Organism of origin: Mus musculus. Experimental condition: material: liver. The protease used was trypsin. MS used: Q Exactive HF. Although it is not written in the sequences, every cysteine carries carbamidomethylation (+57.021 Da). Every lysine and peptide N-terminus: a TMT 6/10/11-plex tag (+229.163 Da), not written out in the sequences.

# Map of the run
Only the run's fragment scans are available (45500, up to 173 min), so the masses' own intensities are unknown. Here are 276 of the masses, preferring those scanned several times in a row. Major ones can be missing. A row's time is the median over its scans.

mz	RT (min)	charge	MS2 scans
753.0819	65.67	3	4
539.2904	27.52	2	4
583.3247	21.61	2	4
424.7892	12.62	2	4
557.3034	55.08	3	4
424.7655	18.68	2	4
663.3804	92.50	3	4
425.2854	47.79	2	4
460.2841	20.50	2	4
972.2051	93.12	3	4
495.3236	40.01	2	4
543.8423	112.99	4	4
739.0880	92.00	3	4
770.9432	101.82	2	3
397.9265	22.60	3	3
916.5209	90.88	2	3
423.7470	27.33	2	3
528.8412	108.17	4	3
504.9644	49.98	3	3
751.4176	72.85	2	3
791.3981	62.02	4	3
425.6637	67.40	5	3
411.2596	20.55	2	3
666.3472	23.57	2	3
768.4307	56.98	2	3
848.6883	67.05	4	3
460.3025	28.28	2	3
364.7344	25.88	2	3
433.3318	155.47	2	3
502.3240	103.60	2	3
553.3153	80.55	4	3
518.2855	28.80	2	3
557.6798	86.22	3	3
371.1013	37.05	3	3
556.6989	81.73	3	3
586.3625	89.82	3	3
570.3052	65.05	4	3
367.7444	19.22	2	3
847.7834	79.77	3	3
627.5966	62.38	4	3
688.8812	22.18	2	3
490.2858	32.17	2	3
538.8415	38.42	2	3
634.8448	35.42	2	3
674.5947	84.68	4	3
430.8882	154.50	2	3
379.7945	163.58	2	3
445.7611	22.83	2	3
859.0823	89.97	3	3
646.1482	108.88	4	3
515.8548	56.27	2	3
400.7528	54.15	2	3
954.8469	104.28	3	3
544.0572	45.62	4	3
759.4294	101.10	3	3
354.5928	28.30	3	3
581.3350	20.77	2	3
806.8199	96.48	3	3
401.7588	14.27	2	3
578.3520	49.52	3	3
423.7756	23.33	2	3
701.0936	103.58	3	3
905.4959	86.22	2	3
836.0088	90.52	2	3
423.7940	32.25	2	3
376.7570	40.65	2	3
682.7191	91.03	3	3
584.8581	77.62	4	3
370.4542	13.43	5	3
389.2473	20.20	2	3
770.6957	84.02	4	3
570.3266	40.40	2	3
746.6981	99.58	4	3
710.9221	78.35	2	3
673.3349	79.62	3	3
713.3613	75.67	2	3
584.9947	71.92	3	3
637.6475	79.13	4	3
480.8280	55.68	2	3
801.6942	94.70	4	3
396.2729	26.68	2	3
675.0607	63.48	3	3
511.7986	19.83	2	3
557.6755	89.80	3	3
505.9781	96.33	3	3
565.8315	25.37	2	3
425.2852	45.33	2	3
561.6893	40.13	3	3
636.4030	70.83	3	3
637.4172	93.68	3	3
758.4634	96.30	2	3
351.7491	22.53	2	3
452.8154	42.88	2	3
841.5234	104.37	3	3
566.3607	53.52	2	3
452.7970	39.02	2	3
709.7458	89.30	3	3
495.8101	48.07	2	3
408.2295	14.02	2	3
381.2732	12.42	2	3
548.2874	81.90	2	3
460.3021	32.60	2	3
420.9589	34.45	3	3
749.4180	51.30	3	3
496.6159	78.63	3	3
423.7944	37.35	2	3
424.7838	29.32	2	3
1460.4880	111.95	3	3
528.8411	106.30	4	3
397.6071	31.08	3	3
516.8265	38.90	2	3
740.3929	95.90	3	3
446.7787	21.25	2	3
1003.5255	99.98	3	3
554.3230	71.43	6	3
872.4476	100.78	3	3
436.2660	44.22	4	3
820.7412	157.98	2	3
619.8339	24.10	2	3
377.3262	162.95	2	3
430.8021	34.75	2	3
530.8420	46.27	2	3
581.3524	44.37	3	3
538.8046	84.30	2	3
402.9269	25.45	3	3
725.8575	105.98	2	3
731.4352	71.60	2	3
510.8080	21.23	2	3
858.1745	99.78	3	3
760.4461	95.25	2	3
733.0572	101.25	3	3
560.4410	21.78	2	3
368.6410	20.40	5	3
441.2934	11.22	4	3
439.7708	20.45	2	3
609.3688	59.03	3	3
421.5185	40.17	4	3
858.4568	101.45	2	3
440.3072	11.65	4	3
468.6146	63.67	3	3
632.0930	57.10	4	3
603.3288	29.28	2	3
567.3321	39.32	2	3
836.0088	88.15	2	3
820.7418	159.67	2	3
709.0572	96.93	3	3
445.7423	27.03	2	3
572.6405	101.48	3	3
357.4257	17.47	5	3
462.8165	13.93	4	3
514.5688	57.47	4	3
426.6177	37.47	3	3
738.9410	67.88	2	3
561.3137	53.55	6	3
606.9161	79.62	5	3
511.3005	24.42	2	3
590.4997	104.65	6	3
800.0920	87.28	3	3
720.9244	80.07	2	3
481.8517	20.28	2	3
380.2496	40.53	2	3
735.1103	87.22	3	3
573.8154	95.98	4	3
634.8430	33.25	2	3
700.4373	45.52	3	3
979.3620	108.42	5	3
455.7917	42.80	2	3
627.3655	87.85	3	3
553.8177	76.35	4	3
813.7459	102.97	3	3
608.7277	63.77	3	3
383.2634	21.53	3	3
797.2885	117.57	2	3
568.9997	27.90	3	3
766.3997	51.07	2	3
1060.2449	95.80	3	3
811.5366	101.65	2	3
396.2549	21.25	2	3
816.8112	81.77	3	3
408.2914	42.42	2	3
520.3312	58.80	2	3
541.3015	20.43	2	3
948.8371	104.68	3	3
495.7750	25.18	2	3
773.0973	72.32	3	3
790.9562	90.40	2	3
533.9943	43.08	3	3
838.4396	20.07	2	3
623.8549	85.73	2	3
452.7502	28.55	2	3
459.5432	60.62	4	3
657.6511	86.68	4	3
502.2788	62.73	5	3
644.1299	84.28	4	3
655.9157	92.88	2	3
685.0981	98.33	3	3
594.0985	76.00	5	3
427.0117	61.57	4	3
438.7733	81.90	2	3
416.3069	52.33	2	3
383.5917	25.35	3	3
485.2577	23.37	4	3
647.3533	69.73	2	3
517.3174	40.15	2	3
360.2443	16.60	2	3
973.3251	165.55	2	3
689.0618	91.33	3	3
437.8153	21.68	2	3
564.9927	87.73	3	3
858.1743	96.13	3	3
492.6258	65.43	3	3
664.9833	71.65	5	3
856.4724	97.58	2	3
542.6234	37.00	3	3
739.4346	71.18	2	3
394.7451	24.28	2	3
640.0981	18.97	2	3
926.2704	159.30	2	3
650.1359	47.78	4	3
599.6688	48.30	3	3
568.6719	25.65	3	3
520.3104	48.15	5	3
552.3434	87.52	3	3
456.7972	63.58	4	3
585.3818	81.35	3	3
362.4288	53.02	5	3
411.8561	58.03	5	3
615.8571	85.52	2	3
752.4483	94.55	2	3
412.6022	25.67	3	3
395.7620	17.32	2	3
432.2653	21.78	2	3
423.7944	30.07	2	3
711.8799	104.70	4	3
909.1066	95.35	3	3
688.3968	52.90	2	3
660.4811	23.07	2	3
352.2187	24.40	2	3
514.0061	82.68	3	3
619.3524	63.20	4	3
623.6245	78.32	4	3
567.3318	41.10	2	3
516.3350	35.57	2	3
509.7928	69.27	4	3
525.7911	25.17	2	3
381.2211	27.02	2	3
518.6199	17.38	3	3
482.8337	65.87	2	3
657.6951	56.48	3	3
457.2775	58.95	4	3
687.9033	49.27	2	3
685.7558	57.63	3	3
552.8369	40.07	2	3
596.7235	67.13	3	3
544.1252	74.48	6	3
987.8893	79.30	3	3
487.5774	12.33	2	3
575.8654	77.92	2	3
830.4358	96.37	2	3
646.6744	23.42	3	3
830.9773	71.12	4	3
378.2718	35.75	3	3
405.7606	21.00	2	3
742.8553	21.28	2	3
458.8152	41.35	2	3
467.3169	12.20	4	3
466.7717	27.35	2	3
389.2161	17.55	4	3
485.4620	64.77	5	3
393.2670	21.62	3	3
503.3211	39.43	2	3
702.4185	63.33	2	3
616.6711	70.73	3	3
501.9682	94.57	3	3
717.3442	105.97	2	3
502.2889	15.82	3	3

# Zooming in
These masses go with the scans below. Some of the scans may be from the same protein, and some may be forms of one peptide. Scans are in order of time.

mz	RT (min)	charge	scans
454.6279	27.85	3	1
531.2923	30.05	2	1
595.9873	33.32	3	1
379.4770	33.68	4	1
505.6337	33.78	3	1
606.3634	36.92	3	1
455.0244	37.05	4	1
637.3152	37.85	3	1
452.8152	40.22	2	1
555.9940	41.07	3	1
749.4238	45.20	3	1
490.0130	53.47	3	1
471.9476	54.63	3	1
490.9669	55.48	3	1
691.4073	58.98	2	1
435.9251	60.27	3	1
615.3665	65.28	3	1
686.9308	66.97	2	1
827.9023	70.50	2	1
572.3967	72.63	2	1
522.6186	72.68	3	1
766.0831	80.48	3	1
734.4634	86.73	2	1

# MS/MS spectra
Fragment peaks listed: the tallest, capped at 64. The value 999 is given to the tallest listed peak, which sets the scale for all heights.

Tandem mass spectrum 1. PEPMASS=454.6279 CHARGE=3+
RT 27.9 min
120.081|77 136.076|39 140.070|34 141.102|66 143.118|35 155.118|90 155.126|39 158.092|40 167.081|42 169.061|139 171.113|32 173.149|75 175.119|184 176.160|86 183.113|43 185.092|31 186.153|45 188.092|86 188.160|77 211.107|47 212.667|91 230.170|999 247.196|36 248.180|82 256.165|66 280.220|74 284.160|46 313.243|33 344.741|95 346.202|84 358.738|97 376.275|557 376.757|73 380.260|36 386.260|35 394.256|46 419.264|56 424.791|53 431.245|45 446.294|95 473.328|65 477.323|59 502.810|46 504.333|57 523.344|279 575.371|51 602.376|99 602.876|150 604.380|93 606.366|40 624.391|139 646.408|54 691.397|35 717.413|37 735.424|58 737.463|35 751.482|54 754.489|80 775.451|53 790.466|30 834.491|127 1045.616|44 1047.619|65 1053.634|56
Candidate peptides:
* EKAAAGK | 0.55
* anything else | 0.45
Interpreted peaks: {"376.275": "y1", "504.333": "y3", "575.371": "y4", "646.408": "y5", "358.738": "b2²⁺", "394.256": "b3²⁺", "230.170": "cleaved tag"}

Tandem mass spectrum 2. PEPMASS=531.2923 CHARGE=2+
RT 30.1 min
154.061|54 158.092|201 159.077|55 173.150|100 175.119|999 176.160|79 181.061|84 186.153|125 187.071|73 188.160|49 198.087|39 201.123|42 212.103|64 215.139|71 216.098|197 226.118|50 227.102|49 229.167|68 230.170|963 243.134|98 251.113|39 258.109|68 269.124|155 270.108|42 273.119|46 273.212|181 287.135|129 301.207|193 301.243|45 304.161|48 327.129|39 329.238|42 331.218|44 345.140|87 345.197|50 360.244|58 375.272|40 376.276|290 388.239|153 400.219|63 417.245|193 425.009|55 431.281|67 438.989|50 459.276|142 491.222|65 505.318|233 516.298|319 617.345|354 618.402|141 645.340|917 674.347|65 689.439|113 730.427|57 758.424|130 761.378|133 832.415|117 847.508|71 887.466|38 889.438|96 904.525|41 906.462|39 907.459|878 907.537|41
Candidate peptides:
* ASAGEIER | 0.99
Interpreted peaks: {"175.119": "y1", "304.161": "y2", "417.245": "y3", "674.347": "y6", "761.378": "y7", "301.207": "b1", "388.239": "b2", "459.276": "b3", "516.298": "b4", "645.340": "b5", "758.424": "b6", "887.466": "b7", "158.092": "y1-NH3", "287.135": "y2-NH3", "400.219": "y3-NH3", "273.212": "a1", "360.244": "a2", "431.281": "a3", "617.345": "a5", "730.427": "a6", "159.077": "internal SA", "187.071": "internal GE", "198.087": "internal SAG-H2O", "215.139": "internal EI-CO", "216.098": "internal SAG", "243.134": "internal EI", "258.109": "internal AGE", "345.140": "internal SAGE", "230.170": "cleaved tag"}

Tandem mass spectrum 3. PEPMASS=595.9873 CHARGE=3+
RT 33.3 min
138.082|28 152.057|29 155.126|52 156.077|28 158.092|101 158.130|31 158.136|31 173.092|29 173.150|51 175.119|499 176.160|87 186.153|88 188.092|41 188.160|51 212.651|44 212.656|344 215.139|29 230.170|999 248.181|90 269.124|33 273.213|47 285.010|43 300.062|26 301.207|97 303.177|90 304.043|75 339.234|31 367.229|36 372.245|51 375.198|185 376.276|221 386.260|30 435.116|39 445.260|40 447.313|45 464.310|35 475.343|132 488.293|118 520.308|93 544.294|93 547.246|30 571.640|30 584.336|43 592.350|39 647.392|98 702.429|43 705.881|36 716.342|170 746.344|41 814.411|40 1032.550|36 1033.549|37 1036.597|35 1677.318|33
Candidate peptides:
* HKWEQAGDAER via the M+1 peak | 0.98
Interpreted peaks: {"175.119": "y1", "375.198": "y3", "547.246": "y5", "746.344": "y7", "367.229": "b1", "520.308": "b4²⁺", "584.336": "b5²⁺", "705.881": "b8²⁺", "158.092": "y1-NH3", "339.234": "a1", "230.170": "cleaved tag"}

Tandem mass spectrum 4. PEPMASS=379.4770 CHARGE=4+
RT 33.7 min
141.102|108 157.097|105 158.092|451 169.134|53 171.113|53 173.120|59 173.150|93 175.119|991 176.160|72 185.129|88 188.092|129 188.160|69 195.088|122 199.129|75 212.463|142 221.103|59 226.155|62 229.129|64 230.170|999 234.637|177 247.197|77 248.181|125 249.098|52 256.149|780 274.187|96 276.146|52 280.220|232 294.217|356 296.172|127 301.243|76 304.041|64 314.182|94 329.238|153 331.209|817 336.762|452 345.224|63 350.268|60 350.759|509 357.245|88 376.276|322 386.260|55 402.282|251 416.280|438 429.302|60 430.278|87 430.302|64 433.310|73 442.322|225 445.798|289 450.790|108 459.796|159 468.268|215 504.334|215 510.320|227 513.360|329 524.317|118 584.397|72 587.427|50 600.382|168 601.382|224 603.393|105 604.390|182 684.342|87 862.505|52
Candidate peptides:
* KLMSEHGVR | 0.99
Interpreted peaks: {"175.119": "y1", "274.187": "y2", "331.209": "y3", "468.268": "y4", "234.637": "y4²⁺", "684.342": "y6", "587.427": "b1", "294.217": "b1²⁺", "350.759": "b2²⁺", "416.280": "b3²⁺", "459.796": "b4²⁺", "524.317": "b5²⁺", "158.092": "y1-NH3", "314.182": "y3-NH3", "450.790": "b4-H2O²⁺", "230.170": "cleaved tag"}

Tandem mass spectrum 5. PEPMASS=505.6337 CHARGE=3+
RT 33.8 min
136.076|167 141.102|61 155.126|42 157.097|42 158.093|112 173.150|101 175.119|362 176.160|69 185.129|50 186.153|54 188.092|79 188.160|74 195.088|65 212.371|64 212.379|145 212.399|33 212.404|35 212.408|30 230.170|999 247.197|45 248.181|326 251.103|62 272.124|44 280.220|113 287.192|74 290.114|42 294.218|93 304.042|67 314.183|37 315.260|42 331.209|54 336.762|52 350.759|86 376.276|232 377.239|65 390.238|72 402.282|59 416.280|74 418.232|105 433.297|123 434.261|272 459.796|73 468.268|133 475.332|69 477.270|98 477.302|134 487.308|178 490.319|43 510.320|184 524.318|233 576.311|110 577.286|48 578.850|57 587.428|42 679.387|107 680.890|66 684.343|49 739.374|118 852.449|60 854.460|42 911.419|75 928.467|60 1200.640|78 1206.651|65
Same neutral mass as scan 4, in a different charge state and at about the same time. The peaks in common include scan 4's b2²⁺, b3²⁺, b4²⁺, b5²⁺, y1, y3, y4 and y6.
Candidate peptides:
* KLMSEHGVR | 0.99
Interpreted peaks: {"175.119": "y1", "331.209": "y3", "468.268": "y4", "684.343": "y6", "928.467": "y8", "587.428": "b1", "294.218": "b1²⁺", "350.759": "b2²⁺", "416.280": "b3²⁺", "459.796": "b4²⁺", "524.318": "b5²⁺", "158.093": "y1-NH3", "314.183": "y3-NH3", "230.170": "cleaved tag"}

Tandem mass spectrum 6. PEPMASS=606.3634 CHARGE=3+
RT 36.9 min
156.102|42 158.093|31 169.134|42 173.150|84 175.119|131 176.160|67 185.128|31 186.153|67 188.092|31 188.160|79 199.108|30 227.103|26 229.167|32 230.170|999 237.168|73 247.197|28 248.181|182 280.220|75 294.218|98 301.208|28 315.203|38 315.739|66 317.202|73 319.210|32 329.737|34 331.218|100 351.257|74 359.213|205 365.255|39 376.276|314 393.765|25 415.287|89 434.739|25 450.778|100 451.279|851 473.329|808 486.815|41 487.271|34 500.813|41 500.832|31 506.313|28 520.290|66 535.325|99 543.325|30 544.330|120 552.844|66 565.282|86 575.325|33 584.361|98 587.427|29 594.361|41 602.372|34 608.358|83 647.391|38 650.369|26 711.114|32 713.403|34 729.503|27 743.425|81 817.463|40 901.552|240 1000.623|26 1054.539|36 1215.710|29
Candidate peptides:
* KAAGDVSQEPK | 0.99
Interpreted peaks: {"376.276": "y1", "473.329": "y2", "237.168": "y2²⁺", "602.372": "y3", "817.463": "y5", "587.427": "b1", "294.218": "b1²⁺", "329.737": "b2²⁺", "729.503": "b3", "365.255": "b3²⁺", "393.765": "b4²⁺", "901.552": "b5", "451.279": "b5²⁺", "1000.623": "b6", "500.813": "b6²⁺", "544.330": "b7²⁺", "1215.710": "b8", "608.358": "b8²⁺", "584.361": "y3-H2O", "713.403": "y4-NH3", "535.325": "b7-H2O²⁺", "199.108": "internal EP-CO", "227.103": "internal EP", "230.170": "cleaved tag"}

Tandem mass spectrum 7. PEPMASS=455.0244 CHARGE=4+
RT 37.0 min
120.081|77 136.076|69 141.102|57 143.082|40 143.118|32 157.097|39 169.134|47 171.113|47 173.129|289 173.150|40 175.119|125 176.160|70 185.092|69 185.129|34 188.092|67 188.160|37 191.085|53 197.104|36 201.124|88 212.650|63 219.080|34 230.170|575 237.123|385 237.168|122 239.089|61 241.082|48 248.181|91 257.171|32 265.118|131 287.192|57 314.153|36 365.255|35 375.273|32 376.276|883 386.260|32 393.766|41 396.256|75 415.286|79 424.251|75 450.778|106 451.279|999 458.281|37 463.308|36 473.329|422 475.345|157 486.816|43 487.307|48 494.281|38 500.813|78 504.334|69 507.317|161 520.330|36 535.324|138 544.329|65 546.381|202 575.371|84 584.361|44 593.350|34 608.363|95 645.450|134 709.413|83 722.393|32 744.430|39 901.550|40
The same neutral mass as scan 6, at another charge and at about the same time. Recurring here: scan 6's b5, b5²⁺, b6²⁺, b7²⁺, b8²⁺, y1, y2 and y2²⁺.
Candidate peptides:
* KAAGDVSQEPK | 0.99
Interpreted peaks: {"376.276": "y1", "473.329": "y2", "237.168": "y2²⁺", "365.255": "b3²⁺", "393.766": "b4²⁺", "901.550": "b5", "451.279": "b5²⁺", "500.813": "b6²⁺", "544.329": "b7²⁺", "608.363": "b8²⁺", "584.361": "y3-H2O", "535.324": "b7-H2O²⁺", "230.170": "cleaved tag"}

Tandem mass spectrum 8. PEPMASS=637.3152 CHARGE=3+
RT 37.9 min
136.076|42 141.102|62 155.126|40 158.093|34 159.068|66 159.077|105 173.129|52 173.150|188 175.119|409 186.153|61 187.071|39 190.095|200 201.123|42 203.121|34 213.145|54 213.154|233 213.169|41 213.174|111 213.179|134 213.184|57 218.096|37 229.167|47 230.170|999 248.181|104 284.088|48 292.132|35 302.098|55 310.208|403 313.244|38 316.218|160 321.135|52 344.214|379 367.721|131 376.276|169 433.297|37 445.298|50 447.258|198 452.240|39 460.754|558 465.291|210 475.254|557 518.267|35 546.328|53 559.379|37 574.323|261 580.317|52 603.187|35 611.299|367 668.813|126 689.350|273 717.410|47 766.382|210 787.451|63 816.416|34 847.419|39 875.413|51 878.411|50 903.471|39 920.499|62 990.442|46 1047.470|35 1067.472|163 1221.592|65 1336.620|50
Candidate peptides:
* NMVN[Deamidated]GEDGEDSKR | 0.99
Interpreted peaks: {"175.119": "y1", "310.208": "y3²⁺", "367.721": "y4²⁺", "920.499": "y6", "460.754": "y6²⁺", "518.267": "y7²⁺", "1221.592": "y9", "611.299": "y9²⁺", "1336.620": "y10", "668.813": "y10²⁺", "344.214": "b1", "475.254": "b2", "574.323": "b3", "689.350": "b4", "875.413": "b6", "990.442": "b7", "1047.470": "b8", "158.093": "y1-NH3", "717.410": "y4-NH3", "903.471": "y6-NH3", "452.240": "y6-NH3²⁺", "316.218": "a1", "447.258": "a2", "546.328": "a3", "847.419": "a6", "159.077": "internal GE-CO", "187.071": "internal GE", "284.088": "internal N[Deamidated]GE-H2O", "302.098": "internal N[Deamidated]GE", "445.298": "internal SK", "230.170": "cleaved tag"}

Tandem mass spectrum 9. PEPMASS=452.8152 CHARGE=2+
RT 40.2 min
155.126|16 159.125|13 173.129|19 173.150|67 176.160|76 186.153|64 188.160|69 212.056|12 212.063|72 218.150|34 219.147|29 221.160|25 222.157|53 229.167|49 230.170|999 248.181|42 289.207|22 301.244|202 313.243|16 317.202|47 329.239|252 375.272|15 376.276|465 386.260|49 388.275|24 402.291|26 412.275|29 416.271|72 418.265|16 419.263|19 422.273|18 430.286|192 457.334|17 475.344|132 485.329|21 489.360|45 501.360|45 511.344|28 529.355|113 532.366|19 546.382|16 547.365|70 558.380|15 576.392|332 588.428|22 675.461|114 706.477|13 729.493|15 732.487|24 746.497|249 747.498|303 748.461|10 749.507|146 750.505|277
Candidate peptides: unknown

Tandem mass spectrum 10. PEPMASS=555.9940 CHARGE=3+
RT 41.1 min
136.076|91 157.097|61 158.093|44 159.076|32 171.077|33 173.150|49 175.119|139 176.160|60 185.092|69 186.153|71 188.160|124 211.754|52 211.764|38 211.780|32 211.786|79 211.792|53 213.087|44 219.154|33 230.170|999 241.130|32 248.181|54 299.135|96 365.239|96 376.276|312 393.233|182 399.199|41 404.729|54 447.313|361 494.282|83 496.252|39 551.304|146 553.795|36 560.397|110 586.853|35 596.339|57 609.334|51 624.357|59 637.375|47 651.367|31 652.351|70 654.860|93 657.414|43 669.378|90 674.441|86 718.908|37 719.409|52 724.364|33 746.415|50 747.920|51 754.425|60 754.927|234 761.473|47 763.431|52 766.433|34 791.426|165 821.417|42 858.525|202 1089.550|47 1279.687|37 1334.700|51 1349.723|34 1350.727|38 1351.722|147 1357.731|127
Candidate peptides:
* YTGTRPSNLAK | 0.99
Interpreted peaks: {"376.276": "y1", "447.313": "y2", "560.397": "y3", "674.441": "y4", "761.473": "y5", "858.525": "y6", "586.853": "y9²⁺", "637.375": "y10²⁺", "393.233": "b1", "494.282": "b2", "551.304": "b3", "652.351": "b4", "404.729": "b5²⁺", "553.795": "b8²⁺", "657.414": "y4-NH3", "791.426": "b5-NH3", "1089.550": "b8-NH3", "365.239": "a1", "624.357": "a4", "299.135": "internal PSN", "136.076": "imm(Y)", "230.170": "cleaved tag"}

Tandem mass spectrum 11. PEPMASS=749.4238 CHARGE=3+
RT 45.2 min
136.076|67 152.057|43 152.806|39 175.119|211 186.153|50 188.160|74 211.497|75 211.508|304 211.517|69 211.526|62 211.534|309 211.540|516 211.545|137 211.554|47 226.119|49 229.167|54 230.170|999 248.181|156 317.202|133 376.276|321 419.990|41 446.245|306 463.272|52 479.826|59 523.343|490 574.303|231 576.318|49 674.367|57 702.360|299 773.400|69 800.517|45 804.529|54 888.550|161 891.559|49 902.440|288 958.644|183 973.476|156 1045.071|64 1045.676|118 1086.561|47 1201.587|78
Candidate peptides:
* SEQQAEALDSPQKK | 0.99
Interpreted peaks: {"376.276": "y1", "958.644": "y4", "479.826": "y4²⁺", "1045.676": "y5", "523.343": "y5²⁺", "317.202": "b1", "446.245": "b2", "574.303": "b3", "702.360": "b4", "773.400": "b5", "902.440": "b6", "973.476": "b7", "1086.561": "b8", "1201.587": "b9", "674.367": "a4", "226.119": "internal PQ", "230.170": "cleaved tag"}

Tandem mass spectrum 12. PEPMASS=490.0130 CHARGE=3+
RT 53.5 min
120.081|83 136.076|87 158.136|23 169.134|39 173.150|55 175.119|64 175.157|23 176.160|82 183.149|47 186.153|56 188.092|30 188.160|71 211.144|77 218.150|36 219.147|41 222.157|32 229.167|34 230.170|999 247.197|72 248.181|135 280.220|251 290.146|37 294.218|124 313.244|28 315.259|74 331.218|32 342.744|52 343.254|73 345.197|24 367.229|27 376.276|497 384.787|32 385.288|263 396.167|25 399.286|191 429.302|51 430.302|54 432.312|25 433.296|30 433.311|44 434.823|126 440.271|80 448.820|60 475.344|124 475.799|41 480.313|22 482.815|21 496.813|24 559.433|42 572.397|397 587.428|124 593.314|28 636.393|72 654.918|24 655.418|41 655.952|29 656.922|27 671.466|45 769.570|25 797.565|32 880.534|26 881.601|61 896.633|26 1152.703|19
Candidate peptides:
* KPLVPVK | 0.99
Interpreted peaks: {"376.276": "y1", "475.344": "y2", "572.397": "y3", "671.466": "y4", "881.601": "y6", "587.428": "b1", "294.218": "b1²⁺", "342.744": "b2²⁺", "797.565": "b3", "399.286": "b3²⁺", "896.633": "b4", "448.820": "b4²⁺", "559.433": "a1", "769.570": "a3", "230.170": "cleaved tag"}

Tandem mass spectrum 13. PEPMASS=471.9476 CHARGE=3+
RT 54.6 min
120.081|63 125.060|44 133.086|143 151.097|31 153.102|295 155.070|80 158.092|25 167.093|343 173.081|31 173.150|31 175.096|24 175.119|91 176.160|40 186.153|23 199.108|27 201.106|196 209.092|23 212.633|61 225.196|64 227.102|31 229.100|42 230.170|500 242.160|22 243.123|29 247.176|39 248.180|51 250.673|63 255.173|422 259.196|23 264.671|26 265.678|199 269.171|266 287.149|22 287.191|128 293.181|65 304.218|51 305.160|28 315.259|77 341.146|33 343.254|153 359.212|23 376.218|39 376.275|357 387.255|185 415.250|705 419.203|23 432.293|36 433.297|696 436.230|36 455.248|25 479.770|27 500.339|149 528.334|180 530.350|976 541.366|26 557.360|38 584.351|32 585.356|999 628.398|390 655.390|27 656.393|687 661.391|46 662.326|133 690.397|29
Candidate peptides:
* GQIGAPMPGK | 0.99
Interpreted peaks: {"376.275": "y1", "433.297": "y2", "530.350": "y3", "265.678": "y3²⁺", "661.391": "y4", "287.191": "b1", "415.250": "b2", "528.334": "b3", "585.356": "b4", "656.393": "b5", "259.196": "a1", "387.255": "a2", "500.339": "a3", "557.360": "a4", "628.398": "a5", "201.106": "internal PM-CO", "229.100": "internal PM", "230.170": "cleaved tag"}

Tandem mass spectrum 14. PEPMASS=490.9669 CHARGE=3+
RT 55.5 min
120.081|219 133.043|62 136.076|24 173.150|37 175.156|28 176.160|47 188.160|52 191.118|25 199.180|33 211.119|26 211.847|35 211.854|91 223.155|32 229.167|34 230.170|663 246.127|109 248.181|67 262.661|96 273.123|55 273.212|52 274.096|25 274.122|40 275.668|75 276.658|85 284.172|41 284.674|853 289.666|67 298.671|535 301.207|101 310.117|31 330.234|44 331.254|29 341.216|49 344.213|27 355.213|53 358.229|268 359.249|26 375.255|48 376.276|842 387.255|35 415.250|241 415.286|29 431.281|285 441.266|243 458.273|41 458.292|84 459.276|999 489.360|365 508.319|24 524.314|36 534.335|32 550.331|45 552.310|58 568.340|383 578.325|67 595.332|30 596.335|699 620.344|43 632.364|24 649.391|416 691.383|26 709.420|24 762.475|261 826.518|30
Candidate peptides:
* AGTHILCIK | 0.99
Interpreted peaks: {"376.276": "y1", "489.360": "y2", "649.391": "y3", "762.475": "y4", "301.207": "b1", "358.229": "b2", "459.276": "b3", "596.335": "b4", "298.671": "b4²⁺", "709.420": "b5", "355.213": "b5²⁺", "359.249": "y1-NH3", "632.364": "y3-NH3", "441.266": "b3-H2O", "578.325": "b4-H2O", "289.666": "b4-H2O²⁺", "273.212": "a1", "330.234": "a2", "431.281": "a3", "568.340": "a4", "246.127": "internal LC-CO", "274.122": "internal LC", "133.043": "imm(C(cam))", "230.170": "cleaved tag"}

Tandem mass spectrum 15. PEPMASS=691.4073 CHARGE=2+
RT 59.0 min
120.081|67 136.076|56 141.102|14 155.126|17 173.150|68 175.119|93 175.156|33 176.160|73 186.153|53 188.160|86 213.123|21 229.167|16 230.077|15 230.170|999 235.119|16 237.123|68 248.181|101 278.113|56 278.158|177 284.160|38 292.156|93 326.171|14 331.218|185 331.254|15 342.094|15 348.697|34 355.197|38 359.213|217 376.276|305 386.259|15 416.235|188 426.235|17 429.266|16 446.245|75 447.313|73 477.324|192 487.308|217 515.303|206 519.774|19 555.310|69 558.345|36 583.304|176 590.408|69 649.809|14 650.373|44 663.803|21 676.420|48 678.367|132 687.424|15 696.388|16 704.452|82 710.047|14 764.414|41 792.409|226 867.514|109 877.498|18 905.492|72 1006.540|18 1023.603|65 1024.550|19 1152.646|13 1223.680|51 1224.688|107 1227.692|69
Candidate peptides:
* EGVYNLTK | 0.99
Interpreted peaks: {"376.276": "y1", "477.324": "y2", "590.408": "y3", "704.452": "y4", "867.514": "y5", "1023.603": "y7", "359.213": "b1", "416.235": "b2", "515.303": "b3", "678.367": "b4", "792.409": "b5", "905.492": "b6", "1006.540": "b7", "687.424": "y4-NH3", "331.218": "a1", "487.308": "a3", "650.373": "a4", "764.414": "a5", "877.498": "a6", "278.113": "internal YN", "136.076": "imm(Y)", "230.170": "cleaved tag"}

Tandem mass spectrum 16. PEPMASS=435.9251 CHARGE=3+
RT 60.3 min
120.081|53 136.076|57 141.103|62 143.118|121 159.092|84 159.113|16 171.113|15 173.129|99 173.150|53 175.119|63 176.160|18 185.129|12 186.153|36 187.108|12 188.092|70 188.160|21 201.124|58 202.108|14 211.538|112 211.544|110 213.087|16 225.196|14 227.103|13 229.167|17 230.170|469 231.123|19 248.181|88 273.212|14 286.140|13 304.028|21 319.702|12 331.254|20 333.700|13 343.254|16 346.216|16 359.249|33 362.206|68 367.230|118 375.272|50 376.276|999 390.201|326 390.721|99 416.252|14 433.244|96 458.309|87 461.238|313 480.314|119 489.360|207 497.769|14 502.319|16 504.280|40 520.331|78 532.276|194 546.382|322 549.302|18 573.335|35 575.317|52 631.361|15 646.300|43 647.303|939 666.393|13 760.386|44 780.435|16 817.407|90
Candidate peptides:
* CAADLGLK | 0.99
Interpreted peaks: {"376.276": "y1", "489.360": "y2", "546.382": "y3", "390.201": "b1", "461.238": "b2", "532.276": "b3", "647.303": "b4", "760.386": "b5", "817.407": "b6", "359.249": "y1-NH3", "362.206": "a1", "433.244": "a2", "504.280": "a3", "143.118": "internal LG-CO", "171.113": "internal LG", "286.140": "internal DLG", "230.170": "cleaved tag"}

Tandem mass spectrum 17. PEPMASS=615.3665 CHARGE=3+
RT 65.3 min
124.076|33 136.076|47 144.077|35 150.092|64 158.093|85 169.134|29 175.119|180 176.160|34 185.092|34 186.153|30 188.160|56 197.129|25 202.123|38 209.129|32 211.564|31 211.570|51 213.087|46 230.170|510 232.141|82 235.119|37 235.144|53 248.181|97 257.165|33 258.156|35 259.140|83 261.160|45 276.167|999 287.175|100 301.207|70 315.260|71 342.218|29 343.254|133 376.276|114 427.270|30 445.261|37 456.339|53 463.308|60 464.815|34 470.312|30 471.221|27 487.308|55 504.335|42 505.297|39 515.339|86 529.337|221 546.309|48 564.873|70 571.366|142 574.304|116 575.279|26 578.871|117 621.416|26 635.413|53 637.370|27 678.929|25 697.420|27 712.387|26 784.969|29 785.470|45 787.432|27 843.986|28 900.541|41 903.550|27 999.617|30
Candidate peptides:
* LIDKEVISPDTR | 0.99
Interpreted peaks: {"175.119": "y1", "276.167": "y2", "575.279": "y5", "787.432": "y7", "637.370": "y9²⁺", "343.254": "b1", "456.339": "b2", "571.366": "b3", "464.815": "b4²⁺", "529.337": "b5²⁺", "578.871": "b6²⁺", "635.413": "b7²⁺", "678.929": "b8²⁺", "784.969": "b10²⁺", "158.093": "y1-NH3", "258.156": "y2-H2O", "259.140": "y2-NH3", "471.221": "y4-NH3", "315.260": "a1", "185.092": "internal SP", "213.087": "internal PD", "487.308": "internal KE", "230.170": "cleaved tag", "785.470": "b10²⁺+i"}

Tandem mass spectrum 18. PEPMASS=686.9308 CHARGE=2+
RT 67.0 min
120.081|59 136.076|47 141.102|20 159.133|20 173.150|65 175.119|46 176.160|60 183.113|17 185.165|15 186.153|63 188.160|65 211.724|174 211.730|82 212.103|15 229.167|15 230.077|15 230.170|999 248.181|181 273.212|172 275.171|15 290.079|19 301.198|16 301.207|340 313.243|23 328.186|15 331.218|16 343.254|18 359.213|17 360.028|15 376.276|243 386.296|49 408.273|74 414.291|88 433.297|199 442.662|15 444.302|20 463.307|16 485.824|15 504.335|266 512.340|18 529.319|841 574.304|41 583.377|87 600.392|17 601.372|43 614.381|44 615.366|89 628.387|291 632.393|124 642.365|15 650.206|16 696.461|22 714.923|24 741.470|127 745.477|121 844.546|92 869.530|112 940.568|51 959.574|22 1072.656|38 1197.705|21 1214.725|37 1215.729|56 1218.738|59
Candidate peptides:
* ALDVIQAGK | 0.99
Interpreted peaks: {"376.276": "y1", "433.297": "y2", "504.335": "y3", "632.393": "y4", "745.477": "y5", "844.546": "y6", "959.574": "y7", "1072.656": "y8", "301.207": "b1", "414.291": "b2", "529.319": "b3", "628.387": "b4", "741.470": "b5", "869.530": "b6", "940.568": "b7", "614.381": "y4-H2O", "615.366": "y4-NH3", "273.212": "a1", "386.296": "a2", "600.392": "a4", "328.186": "internal LDV", "230.170": "cleaved tag"}

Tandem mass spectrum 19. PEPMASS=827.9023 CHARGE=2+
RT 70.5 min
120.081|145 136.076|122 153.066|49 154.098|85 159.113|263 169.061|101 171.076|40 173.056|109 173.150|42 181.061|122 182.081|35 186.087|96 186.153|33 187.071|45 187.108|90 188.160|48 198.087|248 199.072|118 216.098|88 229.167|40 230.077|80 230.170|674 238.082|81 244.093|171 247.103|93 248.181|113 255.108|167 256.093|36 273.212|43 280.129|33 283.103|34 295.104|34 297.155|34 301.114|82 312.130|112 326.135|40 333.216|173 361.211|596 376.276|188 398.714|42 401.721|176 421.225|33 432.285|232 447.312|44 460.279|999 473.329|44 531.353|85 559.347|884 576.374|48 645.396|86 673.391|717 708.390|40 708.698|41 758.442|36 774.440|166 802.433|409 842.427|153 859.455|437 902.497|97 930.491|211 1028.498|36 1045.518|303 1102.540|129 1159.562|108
Candidate peptides:
* MVVNEGADGGQSVY | 0.99
Interpreted peaks: {"182.081": "y1", "361.211": "b1", "460.279": "b2", "559.347": "b3", "673.391": "b4", "802.433": "b5", "859.455": "b6", "930.491": "b7", "1045.518": "b8", "1102.540": "b9", "1159.562": "b10", "842.427": "b6-NH3", "1028.498": "b8-NH3", "333.216": "a1", "432.285": "a2", "531.353": "a3", "645.396": "a4", "774.440": "a5", "902.497": "a7", "159.113": "internal SV-CO", "169.061": "internal EG-H2O", "173.056": "internal DG", "186.087": "internal GQ", "187.071": "internal EG", "187.108": "internal SV", "198.087": "internal QS-H2O", "216.098": "internal QS", "230.077": "internal DGG", "244.093": "internal NE", "283.103": "internal NEG-H2O", "301.114": "internal NEG", "136.076": "imm(Y)", "230.170": "cleaved tag"}

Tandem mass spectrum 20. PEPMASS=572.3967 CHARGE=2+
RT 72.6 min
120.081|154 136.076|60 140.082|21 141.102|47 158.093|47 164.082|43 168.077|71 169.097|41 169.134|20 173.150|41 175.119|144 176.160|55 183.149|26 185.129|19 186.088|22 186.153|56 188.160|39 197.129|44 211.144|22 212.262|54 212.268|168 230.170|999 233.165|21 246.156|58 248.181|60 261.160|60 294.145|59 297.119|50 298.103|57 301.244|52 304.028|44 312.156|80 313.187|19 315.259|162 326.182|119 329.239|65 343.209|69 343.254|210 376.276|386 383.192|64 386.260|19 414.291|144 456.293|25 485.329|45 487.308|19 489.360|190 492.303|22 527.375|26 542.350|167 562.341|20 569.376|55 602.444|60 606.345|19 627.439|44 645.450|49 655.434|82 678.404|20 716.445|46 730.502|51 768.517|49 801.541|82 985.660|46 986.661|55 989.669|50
Candidate peptides:
* LAAGLLK | 0.99
Interpreted peaks: {"376.276": "y1", "489.360": "y2", "602.444": "y3", "730.502": "y5", "801.541": "y6", "343.254": "b1", "414.291": "b2", "485.329": "b3", "542.350": "b4", "655.434": "b5", "768.517": "b6", "315.259": "a1", "627.439": "a5", "313.187": "internal AAGL", "230.170": "cleaved tag"}

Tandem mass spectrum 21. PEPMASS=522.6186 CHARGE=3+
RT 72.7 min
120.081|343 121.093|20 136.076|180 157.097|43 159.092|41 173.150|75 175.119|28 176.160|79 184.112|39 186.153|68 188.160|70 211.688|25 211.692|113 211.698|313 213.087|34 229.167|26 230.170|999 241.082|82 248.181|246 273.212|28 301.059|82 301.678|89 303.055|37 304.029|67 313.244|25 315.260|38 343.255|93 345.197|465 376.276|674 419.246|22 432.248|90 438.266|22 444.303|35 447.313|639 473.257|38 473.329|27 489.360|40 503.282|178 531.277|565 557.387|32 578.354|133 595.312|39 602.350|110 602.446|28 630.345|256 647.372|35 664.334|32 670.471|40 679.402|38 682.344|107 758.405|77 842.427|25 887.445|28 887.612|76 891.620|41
Candidate peptides:
* DWVQETMAK | 0.99
Interpreted peaks: {"376.276": "y1", "447.313": "y2", "578.354": "y3", "679.402": "y4", "345.197": "b1", "531.277": "b2", "630.345": "b3", "758.405": "b4", "887.445": "b5", "503.282": "a2", "602.350": "a3", "159.092": "imm(W)", "230.170": "cleaved tag"}

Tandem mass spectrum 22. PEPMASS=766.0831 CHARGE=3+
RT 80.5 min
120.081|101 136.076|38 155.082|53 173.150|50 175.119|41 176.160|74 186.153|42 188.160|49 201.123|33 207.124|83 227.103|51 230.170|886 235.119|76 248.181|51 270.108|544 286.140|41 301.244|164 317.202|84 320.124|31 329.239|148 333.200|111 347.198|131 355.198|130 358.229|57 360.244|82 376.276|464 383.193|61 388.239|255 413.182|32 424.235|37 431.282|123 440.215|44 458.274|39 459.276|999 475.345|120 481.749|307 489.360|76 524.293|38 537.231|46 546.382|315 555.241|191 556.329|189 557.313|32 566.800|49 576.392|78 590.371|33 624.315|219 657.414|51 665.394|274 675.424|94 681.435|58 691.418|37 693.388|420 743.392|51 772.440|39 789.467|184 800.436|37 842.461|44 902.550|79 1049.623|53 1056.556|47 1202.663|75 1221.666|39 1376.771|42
Candidate peptides:
* SAAPHPGDIGDFINEGLK | 0.99
Interpreted peaks: {"376.276": "y1", "489.360": "y2", "546.382": "y3", "675.424": "y4", "789.467": "y5", "902.550": "y6", "1049.623": "y7", "1221.666": "y9", "317.202": "b1", "388.239": "b2", "459.276": "b3", "556.329": "b4", "693.388": "b5", "347.198": "b5²⁺", "424.235": "b7²⁺", "481.749": "b8²⁺", "566.800": "b10²⁺", "624.315": "b11²⁺", "657.414": "y4-H2O", "360.244": "a2", "431.282": "a3", "665.394": "a5", "155.082": "internal PG", "207.124": "internal PH-CO", "235.119": "internal PH", "270.108": "internal PGD", "286.140": "internal GDI", "320.124": "internal GDF", "383.193": "internal PGDI", "440.215": "internal PGDIG", "555.241": "internal PGDIGD", "120.081": "imm(F)", "230.170": "cleaved tag"}
Probably co-isolated: VPEWVDTVK/2 at m/z 765.95, with y2 475.345, y3 576.392, y4 691.418, b7 1056.556, y8 1202.663

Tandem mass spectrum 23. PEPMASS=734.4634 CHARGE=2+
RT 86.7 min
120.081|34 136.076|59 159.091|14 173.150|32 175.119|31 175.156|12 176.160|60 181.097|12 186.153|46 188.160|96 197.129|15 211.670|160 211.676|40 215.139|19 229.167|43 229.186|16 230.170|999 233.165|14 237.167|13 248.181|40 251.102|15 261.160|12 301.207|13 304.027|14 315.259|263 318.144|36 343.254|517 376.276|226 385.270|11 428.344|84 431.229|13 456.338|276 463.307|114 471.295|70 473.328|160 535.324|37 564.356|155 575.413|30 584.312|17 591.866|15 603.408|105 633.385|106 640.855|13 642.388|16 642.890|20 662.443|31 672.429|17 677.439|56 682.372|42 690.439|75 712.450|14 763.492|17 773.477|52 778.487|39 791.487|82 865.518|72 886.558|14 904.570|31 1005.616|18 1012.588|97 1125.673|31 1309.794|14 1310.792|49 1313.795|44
Candidate peptides:
* LIFSTITSK | 0.99
Interpreted peaks: {"376.276": "y1", "463.307": "y2", "564.356": "y3", "677.439": "y4", "778.487": "y5", "865.518": "y6", "1012.588": "y7", "1125.673": "y8", "343.254": "b1", "456.338": "b2", "603.408": "b3", "690.439": "b4", "791.487": "b5", "904.570": "b6", "1005.616": "b7", "672.429": "b4-H2O", "773.477": "b5-H2O", "886.558": "b6-H2O", "315.259": "a1", "428.344": "a2", "575.413": "a3", "662.443": "a4", "763.492": "a5", "197.129": "internal TI-H2O", "215.139": "internal TI", "233.165": "internal IF-CO", "261.160": "internal IF", "120.081": "imm(F)", "230.170": "cleaved tag"}

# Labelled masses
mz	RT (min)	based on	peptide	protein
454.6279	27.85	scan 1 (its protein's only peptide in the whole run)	EKAAAGK (uncertain)	Plec, if the peptide is right (rests on one peptide)
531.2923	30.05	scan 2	ASAGEIER	Svs6
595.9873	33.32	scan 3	HKWEQAGDAER via the M+1 peak	H2-K1
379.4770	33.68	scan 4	KLMSEHGVR	Suclg2
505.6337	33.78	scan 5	KLMSEHGVR	Suclg2
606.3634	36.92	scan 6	KAAGDVSQEPK	Hmgn5
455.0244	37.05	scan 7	KAAGDVSQEPK	Hmgn5
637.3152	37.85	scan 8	NMVN[Deamidated]GEDGEDSKR	Svs6
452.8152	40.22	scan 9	no label	-
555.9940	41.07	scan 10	YTGTRPSNLAK	Ugt1a1 (or a close relative)
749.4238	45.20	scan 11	SEQQAEALDSPQKK	Lrrfip1
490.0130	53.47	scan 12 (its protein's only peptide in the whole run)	KPLVPVK	Sult1a1 (rests on one peptide)
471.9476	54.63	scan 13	GQIGAPMPGK	Pc
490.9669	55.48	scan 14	AGTHILCIK	Pc
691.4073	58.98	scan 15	EGVYNLTK	Pecr
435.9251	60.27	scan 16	CAADLGLK	Hint1
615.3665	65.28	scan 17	LIDKEVISPDTR	Cyb5r3
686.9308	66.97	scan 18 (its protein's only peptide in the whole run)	ALDVIQAGK	Dnajc8 (rests on one peptide)
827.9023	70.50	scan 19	MVVNEGADGGQSVY	Hint1
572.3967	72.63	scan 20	LAAGLLK	Pecr
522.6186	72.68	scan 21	DWVQETMAK	Hp
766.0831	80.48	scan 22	SAAPHPGDIGDFINEGLK	Cdh2
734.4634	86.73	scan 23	LIFSTITSK	Psmc4

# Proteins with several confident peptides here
- Scans 2 and 8: 2 peptides of Seminal vesicle secretory protein 6 (Svs6, Q64356). These scans cover residues 62-82 of its 99 residues.
- Scans 13 and 14: 2 peptides of Pyruvate carboxylase, mitochondrial (Pc, Q05920). These scans cover residues 733-741 and 1110-1119 of its 1178 residues.
- Scans 15 and 20: 2 peptides of Peroxisomal trans-2-enoyl-CoA reductase (Pecr, Q99MZ7). These scans cover residues 11-17 and 176-183 of its 303 residues.
- Scans 16 and 19: 2 peptides of Adenosine 5'-monophosphoramidase HINT1 (Hint1, P70349). These scans cover residues 84-91 and 96-109 of its 126 residues.